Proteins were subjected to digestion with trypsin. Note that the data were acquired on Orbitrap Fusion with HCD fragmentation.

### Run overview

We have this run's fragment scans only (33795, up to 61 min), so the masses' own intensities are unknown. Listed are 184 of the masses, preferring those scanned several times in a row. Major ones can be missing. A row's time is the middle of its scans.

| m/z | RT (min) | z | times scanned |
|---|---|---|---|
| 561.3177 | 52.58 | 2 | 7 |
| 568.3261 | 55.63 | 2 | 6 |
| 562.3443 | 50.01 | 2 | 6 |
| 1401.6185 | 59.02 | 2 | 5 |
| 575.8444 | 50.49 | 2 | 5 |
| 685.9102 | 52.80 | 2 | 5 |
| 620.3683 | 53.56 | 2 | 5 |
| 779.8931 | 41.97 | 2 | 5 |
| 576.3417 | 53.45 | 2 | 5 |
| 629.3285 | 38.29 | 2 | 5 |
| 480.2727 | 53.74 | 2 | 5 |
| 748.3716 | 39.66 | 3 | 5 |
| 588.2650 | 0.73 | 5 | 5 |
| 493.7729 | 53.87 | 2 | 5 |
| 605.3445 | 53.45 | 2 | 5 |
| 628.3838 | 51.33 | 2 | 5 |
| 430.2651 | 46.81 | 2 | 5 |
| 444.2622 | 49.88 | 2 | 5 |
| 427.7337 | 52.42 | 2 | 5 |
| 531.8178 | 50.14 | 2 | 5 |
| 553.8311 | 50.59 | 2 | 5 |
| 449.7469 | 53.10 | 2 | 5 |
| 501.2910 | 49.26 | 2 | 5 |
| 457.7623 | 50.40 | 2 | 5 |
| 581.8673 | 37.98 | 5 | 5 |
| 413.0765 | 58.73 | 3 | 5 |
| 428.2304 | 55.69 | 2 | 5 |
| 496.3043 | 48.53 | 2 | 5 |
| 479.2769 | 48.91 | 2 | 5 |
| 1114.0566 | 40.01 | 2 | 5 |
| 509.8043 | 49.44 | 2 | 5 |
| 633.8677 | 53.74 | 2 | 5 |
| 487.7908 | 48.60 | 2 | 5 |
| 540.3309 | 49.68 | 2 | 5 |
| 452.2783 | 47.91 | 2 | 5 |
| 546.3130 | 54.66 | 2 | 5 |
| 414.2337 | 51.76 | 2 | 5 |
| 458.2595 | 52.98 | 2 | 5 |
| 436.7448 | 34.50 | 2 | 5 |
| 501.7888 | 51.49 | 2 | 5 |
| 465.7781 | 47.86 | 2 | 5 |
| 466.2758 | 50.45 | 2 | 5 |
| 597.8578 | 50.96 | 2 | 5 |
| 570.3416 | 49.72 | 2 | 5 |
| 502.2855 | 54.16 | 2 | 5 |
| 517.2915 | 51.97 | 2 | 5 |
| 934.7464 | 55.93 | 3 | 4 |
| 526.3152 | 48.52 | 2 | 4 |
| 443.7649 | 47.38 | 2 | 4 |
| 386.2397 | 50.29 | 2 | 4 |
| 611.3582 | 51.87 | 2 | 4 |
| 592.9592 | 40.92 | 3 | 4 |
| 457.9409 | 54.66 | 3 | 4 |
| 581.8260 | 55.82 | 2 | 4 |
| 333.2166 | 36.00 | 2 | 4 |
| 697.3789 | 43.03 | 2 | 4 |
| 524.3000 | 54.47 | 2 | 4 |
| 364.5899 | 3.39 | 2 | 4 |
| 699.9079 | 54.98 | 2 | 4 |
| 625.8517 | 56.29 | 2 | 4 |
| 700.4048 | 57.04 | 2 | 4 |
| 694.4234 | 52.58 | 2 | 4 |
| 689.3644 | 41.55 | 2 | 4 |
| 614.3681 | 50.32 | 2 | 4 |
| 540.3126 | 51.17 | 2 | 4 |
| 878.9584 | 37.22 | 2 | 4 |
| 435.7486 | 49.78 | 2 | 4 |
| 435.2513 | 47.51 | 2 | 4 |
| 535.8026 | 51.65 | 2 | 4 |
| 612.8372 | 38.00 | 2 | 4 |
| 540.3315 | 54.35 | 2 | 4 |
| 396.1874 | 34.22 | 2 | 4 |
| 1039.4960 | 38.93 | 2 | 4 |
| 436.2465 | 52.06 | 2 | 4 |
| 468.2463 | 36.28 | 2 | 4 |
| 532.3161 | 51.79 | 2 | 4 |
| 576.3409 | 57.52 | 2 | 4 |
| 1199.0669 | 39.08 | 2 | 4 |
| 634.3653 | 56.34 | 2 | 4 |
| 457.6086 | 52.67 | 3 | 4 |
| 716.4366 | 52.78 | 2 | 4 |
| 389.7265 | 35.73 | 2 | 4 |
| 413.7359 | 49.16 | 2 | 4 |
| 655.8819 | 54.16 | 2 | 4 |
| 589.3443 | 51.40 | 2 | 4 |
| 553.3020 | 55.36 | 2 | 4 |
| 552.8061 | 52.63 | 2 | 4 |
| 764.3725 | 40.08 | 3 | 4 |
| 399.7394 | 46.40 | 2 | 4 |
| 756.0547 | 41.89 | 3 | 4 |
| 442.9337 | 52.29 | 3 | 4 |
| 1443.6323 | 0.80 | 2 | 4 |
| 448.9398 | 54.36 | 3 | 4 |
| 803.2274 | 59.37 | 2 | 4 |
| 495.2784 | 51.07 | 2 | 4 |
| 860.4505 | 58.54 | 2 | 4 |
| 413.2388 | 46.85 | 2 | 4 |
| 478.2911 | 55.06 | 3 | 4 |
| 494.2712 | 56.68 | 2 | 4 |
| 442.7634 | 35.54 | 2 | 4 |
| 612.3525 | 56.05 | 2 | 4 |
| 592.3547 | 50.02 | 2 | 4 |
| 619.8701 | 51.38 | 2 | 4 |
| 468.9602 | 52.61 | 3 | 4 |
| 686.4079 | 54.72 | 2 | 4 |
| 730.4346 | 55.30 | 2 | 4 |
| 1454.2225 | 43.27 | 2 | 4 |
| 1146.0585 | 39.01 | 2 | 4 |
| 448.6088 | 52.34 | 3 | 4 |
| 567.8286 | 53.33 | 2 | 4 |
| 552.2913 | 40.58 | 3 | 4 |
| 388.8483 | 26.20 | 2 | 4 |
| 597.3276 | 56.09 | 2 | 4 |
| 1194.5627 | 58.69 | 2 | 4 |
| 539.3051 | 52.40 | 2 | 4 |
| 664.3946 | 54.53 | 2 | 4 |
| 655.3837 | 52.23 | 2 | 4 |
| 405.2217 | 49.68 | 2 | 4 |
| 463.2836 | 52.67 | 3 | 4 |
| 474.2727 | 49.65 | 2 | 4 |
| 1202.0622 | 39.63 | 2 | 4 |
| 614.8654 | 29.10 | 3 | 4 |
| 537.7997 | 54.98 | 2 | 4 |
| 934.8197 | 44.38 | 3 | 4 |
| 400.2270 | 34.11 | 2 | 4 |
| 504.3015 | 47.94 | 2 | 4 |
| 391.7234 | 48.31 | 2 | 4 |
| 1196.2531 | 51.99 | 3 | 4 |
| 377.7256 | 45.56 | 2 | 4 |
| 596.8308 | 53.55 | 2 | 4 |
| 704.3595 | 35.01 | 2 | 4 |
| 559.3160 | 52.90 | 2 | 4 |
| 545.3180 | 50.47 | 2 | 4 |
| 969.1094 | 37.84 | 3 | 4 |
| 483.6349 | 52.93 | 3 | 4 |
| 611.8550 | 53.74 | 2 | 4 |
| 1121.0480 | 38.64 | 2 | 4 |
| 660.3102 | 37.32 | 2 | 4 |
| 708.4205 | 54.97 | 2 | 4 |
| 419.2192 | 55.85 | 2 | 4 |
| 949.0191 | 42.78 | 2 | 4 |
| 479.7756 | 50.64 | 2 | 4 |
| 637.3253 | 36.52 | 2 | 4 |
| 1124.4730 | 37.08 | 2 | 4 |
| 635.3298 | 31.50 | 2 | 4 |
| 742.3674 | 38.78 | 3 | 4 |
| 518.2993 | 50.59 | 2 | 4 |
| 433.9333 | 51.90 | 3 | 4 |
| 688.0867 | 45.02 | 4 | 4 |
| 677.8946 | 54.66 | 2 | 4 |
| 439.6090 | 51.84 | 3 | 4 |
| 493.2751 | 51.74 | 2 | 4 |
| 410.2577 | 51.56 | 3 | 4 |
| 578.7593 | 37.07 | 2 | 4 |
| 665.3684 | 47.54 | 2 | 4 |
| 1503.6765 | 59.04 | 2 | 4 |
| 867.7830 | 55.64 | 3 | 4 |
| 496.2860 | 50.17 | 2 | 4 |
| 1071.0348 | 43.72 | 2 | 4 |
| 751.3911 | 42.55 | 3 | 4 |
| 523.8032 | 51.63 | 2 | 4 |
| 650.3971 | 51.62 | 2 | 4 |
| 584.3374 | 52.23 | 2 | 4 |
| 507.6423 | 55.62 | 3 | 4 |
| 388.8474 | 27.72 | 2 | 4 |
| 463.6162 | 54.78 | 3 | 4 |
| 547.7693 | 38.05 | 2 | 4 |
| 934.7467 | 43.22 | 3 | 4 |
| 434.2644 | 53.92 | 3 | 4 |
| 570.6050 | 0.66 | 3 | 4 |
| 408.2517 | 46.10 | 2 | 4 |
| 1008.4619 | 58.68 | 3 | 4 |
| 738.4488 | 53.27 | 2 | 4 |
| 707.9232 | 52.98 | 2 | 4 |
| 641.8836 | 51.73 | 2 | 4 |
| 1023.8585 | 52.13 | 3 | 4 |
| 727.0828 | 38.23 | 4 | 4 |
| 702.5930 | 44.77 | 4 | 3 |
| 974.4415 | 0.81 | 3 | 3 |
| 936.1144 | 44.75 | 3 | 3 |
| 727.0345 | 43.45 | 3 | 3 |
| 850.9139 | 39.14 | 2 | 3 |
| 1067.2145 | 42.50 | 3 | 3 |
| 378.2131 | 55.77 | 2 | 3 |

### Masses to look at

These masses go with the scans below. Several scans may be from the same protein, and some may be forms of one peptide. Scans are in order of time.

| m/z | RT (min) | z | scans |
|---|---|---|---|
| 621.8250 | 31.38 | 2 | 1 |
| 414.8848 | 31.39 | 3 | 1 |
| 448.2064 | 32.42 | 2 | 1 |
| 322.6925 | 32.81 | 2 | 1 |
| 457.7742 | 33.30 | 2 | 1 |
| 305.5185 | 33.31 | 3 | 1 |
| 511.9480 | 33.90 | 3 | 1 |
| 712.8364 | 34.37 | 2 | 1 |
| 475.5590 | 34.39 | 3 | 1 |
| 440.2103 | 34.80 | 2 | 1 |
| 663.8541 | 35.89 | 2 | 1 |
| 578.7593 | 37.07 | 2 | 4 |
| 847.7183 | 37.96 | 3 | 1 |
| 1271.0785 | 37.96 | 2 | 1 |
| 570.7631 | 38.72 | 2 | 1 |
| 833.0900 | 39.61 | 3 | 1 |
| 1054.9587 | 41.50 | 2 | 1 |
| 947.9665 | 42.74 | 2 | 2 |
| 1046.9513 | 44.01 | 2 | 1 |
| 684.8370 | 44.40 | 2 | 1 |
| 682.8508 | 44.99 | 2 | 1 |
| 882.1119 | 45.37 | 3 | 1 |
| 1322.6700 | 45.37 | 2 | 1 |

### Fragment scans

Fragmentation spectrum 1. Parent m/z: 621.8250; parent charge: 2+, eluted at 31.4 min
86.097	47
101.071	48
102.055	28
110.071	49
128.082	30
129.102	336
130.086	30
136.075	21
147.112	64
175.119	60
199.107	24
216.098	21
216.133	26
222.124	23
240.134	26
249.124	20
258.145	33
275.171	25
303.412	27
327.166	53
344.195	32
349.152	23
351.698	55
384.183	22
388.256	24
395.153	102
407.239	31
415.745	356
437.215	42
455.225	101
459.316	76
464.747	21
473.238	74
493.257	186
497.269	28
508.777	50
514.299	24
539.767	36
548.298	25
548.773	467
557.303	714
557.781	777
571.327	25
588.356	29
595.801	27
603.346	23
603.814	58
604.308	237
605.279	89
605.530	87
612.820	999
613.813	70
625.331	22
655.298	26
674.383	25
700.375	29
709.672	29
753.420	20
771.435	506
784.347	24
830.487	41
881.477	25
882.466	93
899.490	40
Annotation:
mz,ion
147.112,y1 +K
459.316,y3 +RR
588.356,y4 +E
830.487,y6 +LE
415.745,y6++
508.777,y8++ +AD
557.303,y9++ +P
655.298,b6
784.347,b7 +E
548.773,b9++ +RR
129.102,y1-H2O
130.086,y1-NH3
571.327,y4-NH3
700.375,y5-NH3
407.239,y6-NH3++
464.747,y7-NH3++
548.298,y9-H2O++
395.153,b4-H2O
539.767,b9-H2O++
102.055,a1
199.107,a2
612.820,p-H2O++
86.097,Imm-L/I
Call: EPADLEERRK [99%]

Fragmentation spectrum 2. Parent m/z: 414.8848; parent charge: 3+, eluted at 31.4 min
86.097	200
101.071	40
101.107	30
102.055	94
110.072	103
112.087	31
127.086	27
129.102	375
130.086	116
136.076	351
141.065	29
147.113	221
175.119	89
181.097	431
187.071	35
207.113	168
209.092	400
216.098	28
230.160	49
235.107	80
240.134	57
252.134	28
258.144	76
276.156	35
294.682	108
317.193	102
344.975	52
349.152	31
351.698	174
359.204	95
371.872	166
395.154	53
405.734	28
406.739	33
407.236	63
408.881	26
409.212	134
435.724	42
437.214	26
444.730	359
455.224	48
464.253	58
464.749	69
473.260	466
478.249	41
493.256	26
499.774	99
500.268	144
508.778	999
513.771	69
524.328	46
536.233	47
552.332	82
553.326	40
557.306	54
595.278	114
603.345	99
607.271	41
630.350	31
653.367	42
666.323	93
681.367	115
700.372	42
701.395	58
The same neutral mass as scan 1, at another charge and at about the same time. Recurring here: scan 1's y1, y8++ and y9++.
Annotation:
mz,ion
147.113,y1 +K
230.160,y3++ +RR
294.682,y4++ +E
359.204,y5++ +E
473.260,y7++ +DL
508.778,y8++ +A
557.306,y9++ +P
371.872,y9+++
129.102,y1-H2O
130.086,y1-NH3
700.372,y5-NH3
406.739,y6-H2O++
407.236,y6-NH3++
464.253,y7-H2O++
464.749,y7-NH3++
499.774,y8-H2O++
500.268,y8-NH3++
209.092,b2-H2O
395.154,b4-H2O
102.055,a1
408.881,p-H2O+++
409.212,p-NH3+++
187.071,internal-AD
86.097,Imm-L/I
101.107,Imm-K
112.087,Imm-R-NH3
Call: EPADLEERRK [99%]

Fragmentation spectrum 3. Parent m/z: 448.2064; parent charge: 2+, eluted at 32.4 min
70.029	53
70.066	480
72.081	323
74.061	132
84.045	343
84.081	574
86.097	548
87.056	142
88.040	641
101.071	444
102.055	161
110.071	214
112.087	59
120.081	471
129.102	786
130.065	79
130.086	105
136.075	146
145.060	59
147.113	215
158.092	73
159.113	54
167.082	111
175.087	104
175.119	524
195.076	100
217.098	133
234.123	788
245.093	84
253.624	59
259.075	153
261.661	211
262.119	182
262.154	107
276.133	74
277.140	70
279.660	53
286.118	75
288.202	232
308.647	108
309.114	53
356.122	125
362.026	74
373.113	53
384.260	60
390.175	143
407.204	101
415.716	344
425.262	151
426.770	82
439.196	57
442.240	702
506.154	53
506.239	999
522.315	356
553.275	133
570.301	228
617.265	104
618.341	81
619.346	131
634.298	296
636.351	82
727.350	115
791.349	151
Annotation:
mz,ion
175.119,y1 +R
262.154,y2 +S
506.239,y4 +PM[Oxidation]
253.624,y4++
634.298,y5 +Q
262.119,b2 +NF
390.175,b3 +Q
158.092,y1-NH3
442.240,y4-CH4SO
570.301,y5-CH4SO
617.265,y5-NH3
308.647,y5-H2O++
245.093,b2-NH3
87.056,a1
234.123,a2
70.066,Imm-P
84.045,Imm-Q-NH3
101.071,Imm-Q
112.087,Imm-R-NH3
120.081,Imm-F
Call: NFQPM[Oxidation]SR [95%]

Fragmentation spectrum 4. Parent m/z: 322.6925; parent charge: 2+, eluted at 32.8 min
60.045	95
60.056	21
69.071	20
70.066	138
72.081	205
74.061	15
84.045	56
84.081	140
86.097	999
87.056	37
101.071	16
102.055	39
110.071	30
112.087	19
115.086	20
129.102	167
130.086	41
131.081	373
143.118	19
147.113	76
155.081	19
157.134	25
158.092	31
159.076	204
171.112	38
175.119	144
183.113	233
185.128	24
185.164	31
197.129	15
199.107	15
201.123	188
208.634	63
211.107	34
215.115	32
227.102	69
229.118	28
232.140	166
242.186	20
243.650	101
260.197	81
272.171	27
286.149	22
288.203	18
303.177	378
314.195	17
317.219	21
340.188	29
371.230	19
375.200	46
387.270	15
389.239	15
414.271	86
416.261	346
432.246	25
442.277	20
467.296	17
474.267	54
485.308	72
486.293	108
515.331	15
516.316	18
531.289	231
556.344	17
Annotation:
mz,ion
147.113,y1 +K
260.197,y2 +L
317.219,y3 +G
414.271,y4 +P
485.308,y5 +A
556.344,y6 +A
159.076,b2 +SA
129.102,y1-H2O
130.086,y1-NH3
242.186,y2-H2O
60.045,a1
131.081,a2
70.066,Imm-P
84.081,Imm-K-NH3
86.097,Imm-L/I
Call: SAAPGLK with an M+1 precursor [95%]

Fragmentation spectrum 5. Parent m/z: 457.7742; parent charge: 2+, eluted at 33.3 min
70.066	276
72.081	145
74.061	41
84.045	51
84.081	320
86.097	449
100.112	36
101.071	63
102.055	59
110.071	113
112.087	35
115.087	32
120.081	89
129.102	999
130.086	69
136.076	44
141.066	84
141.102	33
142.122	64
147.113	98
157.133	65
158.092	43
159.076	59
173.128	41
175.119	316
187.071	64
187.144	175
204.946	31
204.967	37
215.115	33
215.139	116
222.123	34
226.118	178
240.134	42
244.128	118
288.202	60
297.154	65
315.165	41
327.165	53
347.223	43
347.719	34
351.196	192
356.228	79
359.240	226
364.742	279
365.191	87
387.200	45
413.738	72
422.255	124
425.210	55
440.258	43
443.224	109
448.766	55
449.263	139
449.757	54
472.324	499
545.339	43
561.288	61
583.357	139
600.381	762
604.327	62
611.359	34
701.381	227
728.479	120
Annotation:
mz,ion
175.119,y1 +R
288.202,y2 +L
359.240,y3 +A
472.324,y4 +L
600.381,y5 +Q
728.479,y6 +K
364.742,y6++
422.255,y7++ +D
187.071,b2 +AD
315.165,b3 +K
443.224,b4 +Q
158.092,y1-NH3
583.357,y5-NH3
356.228,y6-NH3++
413.738,y7-NH3++
297.154,b3-H2O
425.210,b4-H2O
159.076,a2
448.766,p-H2O++
449.263,p-NH3++
244.128,internal-DK
84.045,Imm-Q-NH3
84.081,Imm-K-NH3
86.097,Imm-L/I
101.071,Imm-Q
112.087,Imm-R-NH3
Call: ADKQLALR [99%]

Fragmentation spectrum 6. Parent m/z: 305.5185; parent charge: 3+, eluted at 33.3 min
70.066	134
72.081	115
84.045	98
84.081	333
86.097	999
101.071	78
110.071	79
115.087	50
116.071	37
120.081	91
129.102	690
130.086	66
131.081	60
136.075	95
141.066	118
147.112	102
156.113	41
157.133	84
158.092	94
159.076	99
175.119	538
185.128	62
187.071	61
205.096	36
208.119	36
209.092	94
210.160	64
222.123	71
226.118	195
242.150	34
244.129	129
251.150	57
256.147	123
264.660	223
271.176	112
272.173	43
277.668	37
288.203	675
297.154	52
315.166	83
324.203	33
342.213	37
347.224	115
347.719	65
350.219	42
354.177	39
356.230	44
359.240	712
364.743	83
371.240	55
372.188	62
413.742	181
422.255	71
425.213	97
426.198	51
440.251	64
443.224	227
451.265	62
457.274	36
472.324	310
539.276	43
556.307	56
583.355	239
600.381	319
Same neutral mass as scan 5, in a different charge state and at about the same time. Shared peaks include that scan's b4, y1, y2, y3, y4, y5, y6++ and y7++.
Annotation:
mz,ion
175.119,y1 +R
288.203,y2 +L
359.240,y3 +A
472.324,y4 +L
600.381,y5 +Q
364.743,y6++ +K
422.255,y7++ +D
187.071,b2 +AD
315.166,b3 +K
443.224,b4 +Q
556.307,b5 +L
158.092,y1-NH3
271.176,y2-NH3
342.213,y3-NH3
583.355,y5-NH3
356.230,y6-NH3++
413.742,y7-NH3++
297.154,b3-H2O
425.213,b4-H2O
426.198,b4-NH3
539.276,b5-NH3
159.076,a2
157.133,internal-LA-CO
185.128,internal-LA
242.150,internal-QL
244.129,internal-DK
372.188,internal-DKQ
84.045,Imm-Q-NH3
84.081,Imm-K-NH3
86.097,Imm-L/I
101.071,Imm-Q
Call: ADKQLALR [99%]

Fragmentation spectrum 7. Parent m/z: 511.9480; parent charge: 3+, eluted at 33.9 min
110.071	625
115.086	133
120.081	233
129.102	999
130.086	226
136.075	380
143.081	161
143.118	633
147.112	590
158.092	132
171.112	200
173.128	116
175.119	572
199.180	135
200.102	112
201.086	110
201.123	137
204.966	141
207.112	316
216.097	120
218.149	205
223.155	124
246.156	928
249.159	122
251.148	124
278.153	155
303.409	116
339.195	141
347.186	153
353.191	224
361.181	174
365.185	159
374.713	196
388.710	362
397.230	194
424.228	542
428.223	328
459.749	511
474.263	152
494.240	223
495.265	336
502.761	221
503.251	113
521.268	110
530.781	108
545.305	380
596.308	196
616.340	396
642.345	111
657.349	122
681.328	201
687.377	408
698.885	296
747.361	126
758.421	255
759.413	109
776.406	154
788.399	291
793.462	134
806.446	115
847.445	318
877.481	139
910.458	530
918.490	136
Annotation:
mz,ion
175.119,y1 +R
246.156,y2 +A
361.181,y3 +D
474.263,y4 +I
545.305,y5 +A
616.340,y6 +A
687.377,y7 +A
758.421,y8 +A
642.345,y13++
698.885,y14++ +L
251.148,b2 +HL
353.191,b6++
776.406,b7 +A
388.710,b7++
847.445,b8 +A
424.228,b8++
918.490,b9 +A
459.749,b9++
495.265,b10++ +A
530.781,b11++ +A
158.092,y1-NH3
223.155,a2
115.086,internal-AA-CO
143.081,internal-AA
110.071,Imm-H
Call: HLRPNSAAAAAIDAR [99%]

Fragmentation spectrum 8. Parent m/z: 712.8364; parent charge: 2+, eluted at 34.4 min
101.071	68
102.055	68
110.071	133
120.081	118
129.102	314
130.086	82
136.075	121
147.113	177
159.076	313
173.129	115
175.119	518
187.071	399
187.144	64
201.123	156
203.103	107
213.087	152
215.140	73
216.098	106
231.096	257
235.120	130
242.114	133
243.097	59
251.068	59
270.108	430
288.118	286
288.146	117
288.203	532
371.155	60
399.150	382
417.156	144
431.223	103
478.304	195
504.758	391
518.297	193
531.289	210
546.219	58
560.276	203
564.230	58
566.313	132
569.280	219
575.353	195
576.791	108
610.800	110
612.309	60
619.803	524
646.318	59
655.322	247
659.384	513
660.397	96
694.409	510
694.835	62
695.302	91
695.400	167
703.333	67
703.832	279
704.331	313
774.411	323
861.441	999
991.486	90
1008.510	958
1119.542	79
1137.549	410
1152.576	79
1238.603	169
Annotation:
mz,ion
175.119,y1 +R
288.203,y2 +I
531.289,y4 +NE
659.384,y5 +K
774.411,y6 +D
861.441,y7 +S
431.223,y7++
1008.510,y8 +F
504.758,y8++
1137.549,y9 +E
569.280,y9++
1238.603,y10 +T
619.803,y10++
655.322,y11++ +A
187.071,b2 +DA
288.118,b3 +T
417.156,b4 +E
564.230,b5 +F
991.486,y8-NH3
1119.542,y9-H2O
560.276,y9-H2O++
610.800,y10-H2O++
646.318,y11-H2O++
270.108,b3-H2O
399.150,b4-H2O
546.219,b5-H2O
159.076,a2
703.832,p-H2O++
203.103,internal-TE-CO
213.087,internal-TE-H2O
231.096,internal-TE
102.055,Imm-E
120.081,Imm-F
704.331,p-H2O++ iso1
Call: DATEFSDKNEIR [99%]

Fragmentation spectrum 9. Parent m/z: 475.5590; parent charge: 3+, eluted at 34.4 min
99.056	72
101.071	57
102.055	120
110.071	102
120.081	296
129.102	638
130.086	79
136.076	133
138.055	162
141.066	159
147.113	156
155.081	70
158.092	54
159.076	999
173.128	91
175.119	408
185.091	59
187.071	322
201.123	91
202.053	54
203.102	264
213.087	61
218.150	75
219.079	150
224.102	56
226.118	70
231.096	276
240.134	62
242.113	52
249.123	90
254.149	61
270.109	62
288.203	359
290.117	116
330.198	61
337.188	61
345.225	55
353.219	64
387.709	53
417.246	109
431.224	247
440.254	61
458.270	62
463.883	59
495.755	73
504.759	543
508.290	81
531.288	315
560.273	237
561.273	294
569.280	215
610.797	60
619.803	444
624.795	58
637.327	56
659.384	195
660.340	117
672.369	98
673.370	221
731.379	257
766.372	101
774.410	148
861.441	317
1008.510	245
The same neutral mass as scan 8, in a different charge state and at about the same time. Shared peaks include that scan's y5, y6, y7, y7++, y8, y8++, y9++ and y10++.
Annotation:
mz,ion
175.119,y1 +R
288.203,y2 +I
417.246,y3 +E
531.288,y4 +N
659.384,y5 +K
330.198,y5++
774.410,y6 +D
387.709,y6++
861.441,y7 +S
431.224,y7++
1008.510,y8 +F
504.759,y8++
569.280,y9++ +E
619.803,y10++ +T
187.071,b2 +DA
158.092,y1-NH3
495.755,y8-H2O++
560.273,y9-H2O++
610.797,y10-H2O++
270.109,b3-H2O
159.076,a2
203.102,internal-TE-CO
213.087,internal-TE-H2O
231.096,internal-TE
102.055,Imm-E
120.081,Imm-F
Call: DATEFSDKNEIR [99%]

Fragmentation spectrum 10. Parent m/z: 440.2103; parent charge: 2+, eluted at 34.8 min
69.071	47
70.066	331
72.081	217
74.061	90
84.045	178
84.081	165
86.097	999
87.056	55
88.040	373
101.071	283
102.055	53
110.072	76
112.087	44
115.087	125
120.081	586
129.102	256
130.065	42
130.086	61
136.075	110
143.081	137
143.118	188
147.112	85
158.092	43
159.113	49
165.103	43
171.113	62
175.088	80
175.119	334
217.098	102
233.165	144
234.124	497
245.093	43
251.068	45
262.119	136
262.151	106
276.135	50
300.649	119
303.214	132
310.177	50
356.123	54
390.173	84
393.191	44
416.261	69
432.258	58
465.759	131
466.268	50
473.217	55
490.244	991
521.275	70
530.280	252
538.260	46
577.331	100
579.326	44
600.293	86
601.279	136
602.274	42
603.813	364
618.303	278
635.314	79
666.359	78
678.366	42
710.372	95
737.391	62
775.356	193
Compared with scan 3, the neutral mass is about 15.99 Da lighter. Recurring here: that scan's b2, b3, y1 and y2. Moved by the same mass: scan 3's y4 to 490.244, y5 to 618.303.
Annotation:
mz,ion
175.119,y1 +R
262.151,y2 +S
393.191,y3 +M
490.244,y4 +P
618.303,y5 +Q
262.119,b2 +NF
390.173,b3 +Q
158.092,y1-NH3
473.217,y4-NH3
600.293,y5-H2O
601.279,y5-NH3
300.649,y5-H2O++
245.093,b2-NH3
87.056,a1
234.124,a2
70.066,Imm-P
84.045,Imm-Q-NH3
101.071,Imm-Q
112.087,Imm-R-NH3
120.081,Imm-F
Call: NFQPMSR [99%]

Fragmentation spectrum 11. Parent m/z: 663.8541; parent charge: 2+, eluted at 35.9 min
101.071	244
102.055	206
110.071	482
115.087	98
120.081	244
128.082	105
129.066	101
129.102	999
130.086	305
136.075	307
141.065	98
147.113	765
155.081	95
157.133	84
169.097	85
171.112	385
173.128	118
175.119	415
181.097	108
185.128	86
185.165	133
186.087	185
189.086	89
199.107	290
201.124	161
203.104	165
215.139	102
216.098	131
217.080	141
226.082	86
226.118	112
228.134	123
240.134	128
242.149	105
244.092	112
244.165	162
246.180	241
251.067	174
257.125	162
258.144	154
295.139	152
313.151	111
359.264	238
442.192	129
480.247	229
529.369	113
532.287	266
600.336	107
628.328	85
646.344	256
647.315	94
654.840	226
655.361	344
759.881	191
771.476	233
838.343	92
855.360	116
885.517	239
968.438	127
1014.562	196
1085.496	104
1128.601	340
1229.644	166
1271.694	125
Annotation:
mz,ion
147.113,y1 +K
246.180,y2 +V
359.264,y3 +L
529.369,y5 +GI
771.476,y8 +GGQ
885.517,y9 +N
1014.562,y10 +E
1128.601,y11 +N
1229.644,y12 +T
199.107,b2 +PT
313.151,b3 +N
442.192,b4 +E
855.360,b9
968.438,b10 +I
129.102,y1-H2O
130.086,y1-NH3
181.097,b2-H2O
295.139,b3-H2O
838.343,b9-NH3
171.112,a2
654.840,p-H2O++
101.071,Imm-Q
102.055,Imm-E
Call: PTNENGGQGILVK [99%]

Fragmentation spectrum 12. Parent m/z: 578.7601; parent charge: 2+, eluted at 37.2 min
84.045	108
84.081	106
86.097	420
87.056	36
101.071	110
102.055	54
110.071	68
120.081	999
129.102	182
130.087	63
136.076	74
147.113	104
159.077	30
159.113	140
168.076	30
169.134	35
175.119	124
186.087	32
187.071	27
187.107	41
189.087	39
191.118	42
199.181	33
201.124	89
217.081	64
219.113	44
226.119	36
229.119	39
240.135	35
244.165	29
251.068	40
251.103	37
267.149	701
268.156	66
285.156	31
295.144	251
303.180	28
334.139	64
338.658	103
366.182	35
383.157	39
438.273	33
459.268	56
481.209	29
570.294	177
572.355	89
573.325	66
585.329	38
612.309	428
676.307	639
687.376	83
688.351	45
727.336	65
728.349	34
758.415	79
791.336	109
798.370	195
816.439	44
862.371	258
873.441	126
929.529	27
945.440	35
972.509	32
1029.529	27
Annotation:
mz,ion
175.119,y1 +R
303.180,y2 +Q
676.307,y5 +PEM[Oxidation]
338.658,y5++
791.336,y6 +D
862.371,y7 +A
295.144,b2 +FF
366.182,b3 +A
481.209,b4 +D
612.309,y5-CH4SO
727.336,y6-CH4SO
798.370,y7-CH4SO
945.440,y8-CH4SO
267.149,a2
159.077,internal-AD-CO
187.071,internal-AD
191.118,internal-FA-CO
219.113,internal-FA
334.139,internal-FAD
84.045,Imm-E-H2O
101.071,Imm-Q
102.055,Imm-E
120.081,Imm-F
Call: FFADPEM[Oxidation]QR [99%]

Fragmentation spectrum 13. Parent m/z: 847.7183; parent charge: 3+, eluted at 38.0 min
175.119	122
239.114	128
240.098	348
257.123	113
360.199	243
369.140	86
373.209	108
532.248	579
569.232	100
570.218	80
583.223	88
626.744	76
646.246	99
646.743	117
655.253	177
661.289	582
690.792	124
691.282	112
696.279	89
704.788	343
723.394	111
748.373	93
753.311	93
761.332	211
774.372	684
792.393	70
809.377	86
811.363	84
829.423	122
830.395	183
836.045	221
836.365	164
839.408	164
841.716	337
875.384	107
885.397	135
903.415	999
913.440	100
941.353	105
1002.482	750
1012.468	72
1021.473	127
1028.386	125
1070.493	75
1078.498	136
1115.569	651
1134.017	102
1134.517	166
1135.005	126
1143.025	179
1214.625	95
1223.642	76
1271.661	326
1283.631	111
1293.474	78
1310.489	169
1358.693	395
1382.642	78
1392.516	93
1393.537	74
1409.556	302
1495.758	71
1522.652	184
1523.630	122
Annotation:
mz,ion
175.119,y1 +R
360.199,y3 +NA
532.248,y5 +GD
661.289,y6 +E
774.372,y7 +L
903.415,y8 +E
1002.482,y9 +V
1115.569,y10 +L
1214.625,y11 +V
1271.661,y12 +G
1358.693,y13 +S
1495.758,y14 +H
748.373,y14++
913.440,y17++ +NES
1021.473,y19++ +SE
1078.498,y20++ +N
1143.025,y21++ +E
257.123,b2 +QQ
885.397,y8-H2O
1012.468,y19-H2O++
1134.017,y21-H2O++
1134.517,y21-NH3++
239.114,b2-H2O
240.098,b2-NH3
369.140,b3-NH3
569.232,b5-H2O
570.218,b5-NH3
941.353,b8-H2O
1028.386,b9-H2O
583.223,b10-H2O++
626.744,b11-H2O++
1310.489,b12-NH3
655.253,b12-H2O++
1409.556,b13-NH3
704.788,b13-H2O++
1522.652,b14-NH3
761.332,b14-H2O++
811.363,b15-NH3++
875.384,b16-H2O++
841.716,p-H2O+++
Call: QQENSENESHSGVLVELEGDNAR [99%]

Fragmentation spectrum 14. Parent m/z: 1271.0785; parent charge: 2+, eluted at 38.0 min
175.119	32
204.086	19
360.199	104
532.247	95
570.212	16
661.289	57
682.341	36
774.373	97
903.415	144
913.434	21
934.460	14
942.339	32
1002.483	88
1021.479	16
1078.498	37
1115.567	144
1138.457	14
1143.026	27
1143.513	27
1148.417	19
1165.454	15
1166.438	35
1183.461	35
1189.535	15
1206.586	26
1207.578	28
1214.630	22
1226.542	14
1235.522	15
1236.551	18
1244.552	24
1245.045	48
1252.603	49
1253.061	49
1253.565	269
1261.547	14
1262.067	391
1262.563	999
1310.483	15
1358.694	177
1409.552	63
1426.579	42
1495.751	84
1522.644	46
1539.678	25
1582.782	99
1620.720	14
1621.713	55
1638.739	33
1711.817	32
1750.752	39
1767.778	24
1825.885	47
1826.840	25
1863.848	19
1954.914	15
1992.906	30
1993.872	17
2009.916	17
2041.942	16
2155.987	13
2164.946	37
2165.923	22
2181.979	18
The same neutral mass as scan 13, at another charge and at about the same time. Shared peaks include scan 13's y10, y11, y13, y14, y17++, y19++, y20++ and y21++.
Annotation:
mz,ion
175.119,y1 +R
360.199,y3 +NA
532.247,y5 +GD
661.289,y6 +E
774.373,y7 +L
903.415,y8 +E
1002.483,y9 +V
1115.567,y10 +L
1214.630,y11 +V
1358.694,y13 +SG
1495.751,y14 +H
1582.782,y15 +S
1711.817,y16 +E
1825.885,y17 +N
913.434,y17++
1954.914,y18 +E
2041.942,y19 +S
1021.479,y19++
2155.987,y20 +N
1078.498,y20++
1143.026,y21++ +E
1183.461,b10
1426.579,b13 +SGV
1539.678,b14 +L
1638.739,b15 +V
1767.778,b16 +E
2009.916,b18 +LE
2181.979,b20 +GD
570.212,b5-NH3
942.339,b8-NH3
1165.454,b10-H2O
1166.438,b10-NH3
1310.483,b12-NH3
1409.552,b13-NH3
1522.644,b14-NH3
1620.720,b15-H2O
1621.713,b15-NH3
1750.752,b16-NH3
1863.848,b17-NH3
2164.946,b20-NH3
1262.067,p-H2O++
1262.563,p-NH3++
Call: QQENSENESHSGVLVELEGDNAR [99%]

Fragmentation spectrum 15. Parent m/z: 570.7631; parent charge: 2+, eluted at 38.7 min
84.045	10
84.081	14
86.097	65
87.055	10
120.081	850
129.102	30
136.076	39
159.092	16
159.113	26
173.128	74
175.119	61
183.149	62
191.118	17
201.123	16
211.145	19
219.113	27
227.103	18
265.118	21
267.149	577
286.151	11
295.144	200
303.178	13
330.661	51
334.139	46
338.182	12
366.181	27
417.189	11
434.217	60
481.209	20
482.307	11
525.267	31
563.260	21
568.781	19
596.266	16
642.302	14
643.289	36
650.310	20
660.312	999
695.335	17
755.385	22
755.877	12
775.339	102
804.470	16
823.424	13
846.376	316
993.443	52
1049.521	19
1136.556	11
Compared with scan 12, this peptide measures about 15.99 Da lighter. The peaks in common include scan 12's b2, b3, b4, y1 and y2. Moved by the same mass, divided by the ion's charge: that scan's y5 to 660.312, y5++ to 330.661, y6 to 775.339, y7 to 846.376.
Annotation:
mz,ion
175.119,y1 +R
303.178,y2 +Q
434.217,y3 +M
563.260,y4 +E
660.312,y5 +P
330.661,y5++
775.339,y6 +D
846.376,y7 +A
993.443,y8 +F
295.144,b2 +FF
366.181,b3 +A
481.209,b4 +D
286.151,y2-NH3
417.189,y3-NH3
642.302,y5-H2O
643.289,y5-NH3
267.149,a2
191.118,internal-FA-CO
219.113,internal-FA
227.103,internal-PE
334.139,internal-FAD
84.045,Imm-E-H2O
120.081,Imm-F
Call: FFADPEMQR [99%]
Another precursor seems to contribute: SLPIYSPEKVEEYR, 3+, precursor 570.63. Ions: b2 201.123, y2 338.182, y4 596.266, y5 695.335, y8 1049.521, y9 1136.556

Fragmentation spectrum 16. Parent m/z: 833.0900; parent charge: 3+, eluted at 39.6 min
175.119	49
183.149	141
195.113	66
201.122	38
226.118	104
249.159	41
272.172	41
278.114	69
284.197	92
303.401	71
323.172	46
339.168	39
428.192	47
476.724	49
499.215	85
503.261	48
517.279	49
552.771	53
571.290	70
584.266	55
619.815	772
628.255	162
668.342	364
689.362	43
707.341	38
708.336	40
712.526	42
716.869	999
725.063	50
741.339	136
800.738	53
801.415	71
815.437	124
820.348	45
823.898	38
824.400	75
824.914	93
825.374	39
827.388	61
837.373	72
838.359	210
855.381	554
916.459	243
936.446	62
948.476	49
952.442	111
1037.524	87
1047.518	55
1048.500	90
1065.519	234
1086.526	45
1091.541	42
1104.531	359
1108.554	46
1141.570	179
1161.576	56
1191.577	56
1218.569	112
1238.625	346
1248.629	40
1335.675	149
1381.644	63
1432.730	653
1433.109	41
Annotation:
mz,ion
175.119,y1 +R
272.172,y2 +P
916.459,y7
1141.570,y9 +PQ
571.290,y9++
1238.625,y10 +P
619.815,y10++
1335.675,y11 +P
668.342,y11++
1432.730,y12 +P
716.869,y12++
800.738,y21+++
226.118,b2 +PQ
499.215,b5 +SGE
628.255,b6 +E
741.339,b7 +L
855.381,b8 +N
952.442,b9 +P
1065.519,b10 +I
837.373,b8-H2O
838.359,b8-NH3
1048.500,b10-NH3
827.388,a8
1037.524,a10
195.113,internal-PP
323.172,internal-PPQ
517.279,internal-PPPPQ
Call: PQSGEELNPIPPPPQPYQQQPR [99%]

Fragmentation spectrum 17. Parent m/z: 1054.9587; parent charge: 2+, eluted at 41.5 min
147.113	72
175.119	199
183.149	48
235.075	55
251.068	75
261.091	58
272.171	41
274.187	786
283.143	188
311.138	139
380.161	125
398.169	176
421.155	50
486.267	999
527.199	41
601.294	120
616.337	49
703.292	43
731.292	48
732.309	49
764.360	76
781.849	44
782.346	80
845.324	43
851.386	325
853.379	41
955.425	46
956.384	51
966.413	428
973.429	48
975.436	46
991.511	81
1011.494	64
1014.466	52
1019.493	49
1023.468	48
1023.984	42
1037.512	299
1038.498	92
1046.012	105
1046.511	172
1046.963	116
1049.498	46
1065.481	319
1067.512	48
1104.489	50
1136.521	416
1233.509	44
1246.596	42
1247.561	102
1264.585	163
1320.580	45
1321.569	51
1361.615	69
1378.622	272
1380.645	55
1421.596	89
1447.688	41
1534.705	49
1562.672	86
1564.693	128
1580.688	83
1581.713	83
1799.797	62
Annotation:
mz,ion
175.119,y1 +R
274.187,y2 +V
486.267,y4 +PD
601.294,y5 +D
764.360,y6 +Y
851.386,y7 +S
966.413,y8 +D
1065.481,y9 +V
1136.521,y10 +A
1264.585,y11 +Q
1378.622,y12 +N
1564.693,y13 +W
973.429,y16++ +FSM[Oxidation]
311.138,b2 +YF
398.169,b3 +S
731.292,b5 +M[Oxidation]W
845.324,b6 +N
1247.561,y11-NH3
1361.615,y12-NH3
380.161,b3-H2O
527.199,b4-H2O
283.143,a2
703.292,a5
235.075,internal-SM[Oxidation]
421.155,internal-SM[Oxidation]W
Call: YFSM[Oxidation]WNQAVDSYDPDVR [99%]

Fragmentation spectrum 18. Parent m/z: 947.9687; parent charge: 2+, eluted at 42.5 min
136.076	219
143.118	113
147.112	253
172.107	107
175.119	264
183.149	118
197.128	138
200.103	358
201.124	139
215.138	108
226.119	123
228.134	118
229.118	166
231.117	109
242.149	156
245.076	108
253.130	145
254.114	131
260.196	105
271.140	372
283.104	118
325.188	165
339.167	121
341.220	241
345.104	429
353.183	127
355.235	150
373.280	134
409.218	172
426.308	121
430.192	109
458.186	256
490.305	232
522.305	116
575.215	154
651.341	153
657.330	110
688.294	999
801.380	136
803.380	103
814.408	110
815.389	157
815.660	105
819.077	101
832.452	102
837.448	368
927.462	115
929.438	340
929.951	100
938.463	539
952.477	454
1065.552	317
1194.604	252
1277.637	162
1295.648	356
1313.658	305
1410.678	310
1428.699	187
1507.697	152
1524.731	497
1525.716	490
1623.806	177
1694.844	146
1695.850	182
Annotation:
mz,ion
175.119,y1 +R
409.218,y3 +SF
522.305,y4 +L
651.341,y5 +E
837.448,y7 +SV
952.477,y8 +D
1065.552,y9 +I
1194.604,y10 +E
1295.648,y11 +T
1410.678,y12 +D
1524.731,y13 +N
1623.806,y14 +V
1694.844,y15 +A
200.103,b2 +QA
271.140,b3 +A
1277.637,y11-H2O
1507.697,y13-NH3
253.130,b3-H2O
254.114,b3-NH3
353.183,b4-NH3
172.107,a2
938.463,p-H2O++
201.124,internal-LS
229.118,internal-ID
242.149,internal-AAV
430.192,internal-VNDT
1695.850,y15 iso1
Call: QAAVNDTEIDSVELSFR with an M+1 precursor [99%]

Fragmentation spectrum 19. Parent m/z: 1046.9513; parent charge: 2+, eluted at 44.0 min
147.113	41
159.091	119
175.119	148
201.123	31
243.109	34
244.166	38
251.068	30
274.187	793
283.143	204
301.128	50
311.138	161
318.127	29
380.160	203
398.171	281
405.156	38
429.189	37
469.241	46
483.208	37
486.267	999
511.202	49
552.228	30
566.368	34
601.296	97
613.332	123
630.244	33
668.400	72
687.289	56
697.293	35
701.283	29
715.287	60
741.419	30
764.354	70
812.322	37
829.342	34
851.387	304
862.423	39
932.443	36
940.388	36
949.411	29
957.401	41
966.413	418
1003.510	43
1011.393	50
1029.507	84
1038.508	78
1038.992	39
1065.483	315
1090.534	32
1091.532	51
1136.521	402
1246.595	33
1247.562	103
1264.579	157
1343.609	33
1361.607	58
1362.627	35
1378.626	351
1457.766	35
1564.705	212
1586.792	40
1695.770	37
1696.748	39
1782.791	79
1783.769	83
Against scan 17, this peptide measures about 16.01 Da lighter. Recurring here: that scan's y6, y7, y8, y9, y10, y11, y12 and y13. Moved by the same mass: that scan's b5 to 715.287.
Annotation:
mz,ion
175.119,y1 +R
274.187,y2 +V
486.267,y4 +PD
601.296,y5 +D
764.354,y6 +Y
851.387,y7 +S
966.413,y8 +D
1065.483,y9 +V
1136.521,y10 +A
1264.579,y11 +Q
1378.626,y12 +N
1564.705,y13 +W
1782.791,y15 +SM
311.138,b2 +YF
398.171,b3 +S
715.287,b5 +MW
829.342,b6 +N
957.401,b7 +Q
469.241,y4-NH3
1247.562,y11-NH3
1361.607,y12-NH3
380.160,b3-H2O
511.202,b4-H2O
1011.393,b8-NH3
283.143,a2
243.109,internal-NQ
301.128,internal-WN
318.127,internal-MW
405.156,internal-SMW
429.189,internal-WNQ
552.228,internal-FSMW
159.091,Imm-W
Call: YFSMWNQAVDSYDPDVR [99%]

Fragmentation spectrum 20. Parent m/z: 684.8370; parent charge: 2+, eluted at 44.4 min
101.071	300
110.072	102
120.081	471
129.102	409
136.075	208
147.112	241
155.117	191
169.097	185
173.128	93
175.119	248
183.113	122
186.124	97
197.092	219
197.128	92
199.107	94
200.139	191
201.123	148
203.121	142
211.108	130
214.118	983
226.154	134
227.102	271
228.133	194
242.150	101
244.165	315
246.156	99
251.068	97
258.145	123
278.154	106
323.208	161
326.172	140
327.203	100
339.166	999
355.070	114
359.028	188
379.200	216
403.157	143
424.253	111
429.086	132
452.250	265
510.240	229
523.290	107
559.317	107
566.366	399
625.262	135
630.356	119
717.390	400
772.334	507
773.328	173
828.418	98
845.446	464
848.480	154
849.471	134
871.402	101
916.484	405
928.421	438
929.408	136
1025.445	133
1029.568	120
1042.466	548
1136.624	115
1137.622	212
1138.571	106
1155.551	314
Annotation:
mz,ion
147.112,y1 +K
278.154,y2 +M
379.200,y3 +T
510.240,y4 +M
625.262,y5 +D
772.334,y6 +F
871.402,y7 +V
928.421,y8 +G
1042.466,y9 +N
1155.551,y10 +L
214.118,b2 +VN
327.203,b3 +L
129.102,y1-H2O
1025.445,y9-NH3
197.092,b2-NH3
186.124,a2
120.081,Imm-F
Call: VNLNGVFDMTMK [99%]

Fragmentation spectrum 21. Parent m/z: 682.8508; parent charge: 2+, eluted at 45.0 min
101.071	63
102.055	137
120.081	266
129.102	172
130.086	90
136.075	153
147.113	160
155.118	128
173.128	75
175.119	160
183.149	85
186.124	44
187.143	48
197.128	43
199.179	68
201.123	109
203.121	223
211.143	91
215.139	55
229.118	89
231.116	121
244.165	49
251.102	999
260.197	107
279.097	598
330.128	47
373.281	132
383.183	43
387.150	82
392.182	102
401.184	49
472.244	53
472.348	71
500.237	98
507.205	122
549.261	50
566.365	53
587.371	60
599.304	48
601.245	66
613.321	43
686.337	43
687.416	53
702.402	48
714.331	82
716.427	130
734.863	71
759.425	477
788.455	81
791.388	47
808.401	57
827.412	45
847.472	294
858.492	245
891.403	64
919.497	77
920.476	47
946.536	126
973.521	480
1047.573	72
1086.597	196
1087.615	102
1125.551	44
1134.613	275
Annotation:
mz,ion
147.113,y1 +K
260.197,y2 +L
373.281,y3 +L
472.348,y4 +V
587.371,y5 +D
702.402,y6 +D
759.425,y7 +G
858.492,y8 +V
973.521,y9 +D
1086.597,y10 +L
279.097,b2 +DY
392.182,b3 +L
507.205,b4 +D
129.102,y1-H2O
130.086,y1-NH3
251.102,a2
201.123,internal-LD-CO
229.118,internal-LD
330.128,internal-DDV
387.150,internal-DVGD
136.075,Imm-Y
Call: DYLDVGDDVLLK [99%]

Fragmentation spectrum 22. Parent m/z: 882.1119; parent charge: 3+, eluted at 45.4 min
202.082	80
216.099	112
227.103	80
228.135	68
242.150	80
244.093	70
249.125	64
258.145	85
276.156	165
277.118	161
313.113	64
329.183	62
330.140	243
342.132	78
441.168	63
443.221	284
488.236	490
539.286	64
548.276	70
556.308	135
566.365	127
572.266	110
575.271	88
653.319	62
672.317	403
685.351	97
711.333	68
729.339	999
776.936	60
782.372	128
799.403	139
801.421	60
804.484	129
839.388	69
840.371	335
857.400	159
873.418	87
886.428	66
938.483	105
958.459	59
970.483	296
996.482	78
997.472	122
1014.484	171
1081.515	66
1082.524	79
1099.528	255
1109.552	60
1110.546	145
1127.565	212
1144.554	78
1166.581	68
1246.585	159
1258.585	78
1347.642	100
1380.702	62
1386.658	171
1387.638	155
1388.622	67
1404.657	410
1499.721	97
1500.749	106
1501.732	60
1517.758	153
Annotation:
mz,ion
276.156,y2 +EK
488.236,y4 +PD
575.271,y5 +S
672.317,y6 +P
729.339,y7 +G
857.400,y8 +Q
970.483,y9 +L
1099.528,y10 +E
1246.585,y11 +F
1347.642,y12 +T
1404.657,y13 +G
1517.758,y14 +I
202.082,b2 +NS
330.140,b3 +Q
443.221,b4 +L
556.308,b5 +L
799.403,b7 +NE
886.428,b8 +S
1014.484,b9 +Q
1127.565,b10 +I
258.145,y2-H2O
711.333,y7-H2O
839.388,y8-H2O
840.371,y8-NH3
1081.515,y10-H2O
1386.658,y13-H2O
1387.638,y13-NH3
1499.721,y14-H2O
313.113,b3-NH3
539.286,b5-NH3
653.319,b6-NH3
782.372,b7-NH3
996.482,b9-H2O
1109.552,b10-H2O
1110.546,b10-NH3
1380.702,b13-H2O
216.099,internal-SQ
228.135,internal-LN
242.150,internal-QL
244.093,internal-NE
249.125,internal-TF
277.118,internal-FE
329.183,internal-SQL
342.132,internal-PDE
1082.524,y10-H2O iso1
Call: NSQLLNESQIIGTFELQGPSPDEK [99%]

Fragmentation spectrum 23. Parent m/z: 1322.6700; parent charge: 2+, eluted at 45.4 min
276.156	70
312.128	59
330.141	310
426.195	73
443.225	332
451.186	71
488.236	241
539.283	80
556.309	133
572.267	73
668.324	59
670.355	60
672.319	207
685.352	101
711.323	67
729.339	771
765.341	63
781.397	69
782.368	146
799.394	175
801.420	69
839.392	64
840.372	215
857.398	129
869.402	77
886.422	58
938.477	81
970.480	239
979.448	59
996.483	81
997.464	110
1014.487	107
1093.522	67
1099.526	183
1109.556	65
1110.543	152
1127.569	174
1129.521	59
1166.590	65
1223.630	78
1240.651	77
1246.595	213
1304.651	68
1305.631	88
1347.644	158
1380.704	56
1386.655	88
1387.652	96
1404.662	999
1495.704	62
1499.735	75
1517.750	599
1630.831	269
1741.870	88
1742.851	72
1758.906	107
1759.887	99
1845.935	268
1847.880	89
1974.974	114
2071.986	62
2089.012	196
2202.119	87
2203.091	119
The same neutral mass as scan 22, in a different charge state and at about the same time. Shared peaks include scan 22's y7, y8, y9, y10, y11, y12, y13 and y14.
Annotation:
mz,ion
276.156,y2 +EK
488.236,y4 +PD
672.319,y6 +PS
729.339,y7 +G
857.398,y8 +Q
970.480,y9 +L
1099.526,y10 +E
1246.595,y11 +F
1347.644,y12 +T
1404.662,y13 +G
1517.750,y14 +I
1630.831,y15 +I
1758.906,y16 +Q
1845.935,y17 +S
1974.974,y18 +E
2089.012,y19 +N
330.141,b3 +NSQ
443.225,b4 +L
556.309,b5 +L
670.355,b6 +N
799.394,b7 +E
886.422,b8 +S
1014.487,b9 +Q
1127.569,b10 +I
1240.651,b11 +I
839.392,y8-H2O
840.372,y8-NH3
1386.655,y13-H2O
1499.735,y14-H2O
1741.870,y16-NH3
2071.986,y19-NH3
312.128,b3-H2O
426.195,b4-NH3
539.283,b5-NH3
782.368,b7-NH3
869.402,b8-NH3
996.483,b9-H2O
997.464,b9-NH3
1109.556,b10-H2O
1110.543,b10-NH3
1223.630,b11-NH3
1380.704,b13-H2O
1387.652,y13-H2O iso1
Call: NSQLLNESQIIGTFELQGPSPDEK [99%]

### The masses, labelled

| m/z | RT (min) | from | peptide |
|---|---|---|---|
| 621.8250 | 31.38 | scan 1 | EPADLEERRK |
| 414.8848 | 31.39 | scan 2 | EPADLEERRK |
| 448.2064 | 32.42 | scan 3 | NFQPM[Oxidation]SR |
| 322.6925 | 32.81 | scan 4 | SAAPGLK with an M+1 precursor |
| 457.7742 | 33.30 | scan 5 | ADKQLALR |
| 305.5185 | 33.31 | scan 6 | ADKQLALR |
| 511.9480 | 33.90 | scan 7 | HLRPNSAAAAAIDAR |
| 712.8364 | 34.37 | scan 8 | DATEFSDKNEIR |
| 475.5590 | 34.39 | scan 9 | DATEFSDKNEIR |
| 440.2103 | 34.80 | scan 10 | NFQPMSR |
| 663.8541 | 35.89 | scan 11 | PTNENGGQGILVK |
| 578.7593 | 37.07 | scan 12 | FFADPEM[Oxidation]QR |
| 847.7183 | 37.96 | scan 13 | QQENSENESHSGVLVELEGDNAR |
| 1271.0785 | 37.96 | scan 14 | QQENSENESHSGVLVELEGDNAR |
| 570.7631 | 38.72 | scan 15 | FFADPEMQR |
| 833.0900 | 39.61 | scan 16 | PQSGEELNPIPPPPQPYQQQPR |
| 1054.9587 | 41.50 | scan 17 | YFSM[Oxidation]WNQAVDSYDPDVR |
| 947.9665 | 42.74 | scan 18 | QAAVNDTEIDSVELSFR with an M+1 precursor |
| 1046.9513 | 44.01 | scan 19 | YFSMWNQAVDSYDPDVR |
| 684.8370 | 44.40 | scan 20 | VNLNGVFDMTMK |
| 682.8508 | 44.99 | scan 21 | DYLDVGDDVLLK |
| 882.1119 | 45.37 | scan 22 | NSQLLNESQIIGTFELQGPSPDEK |
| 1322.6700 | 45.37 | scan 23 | NSQLLNESQIIGTFELQGPSPDEK |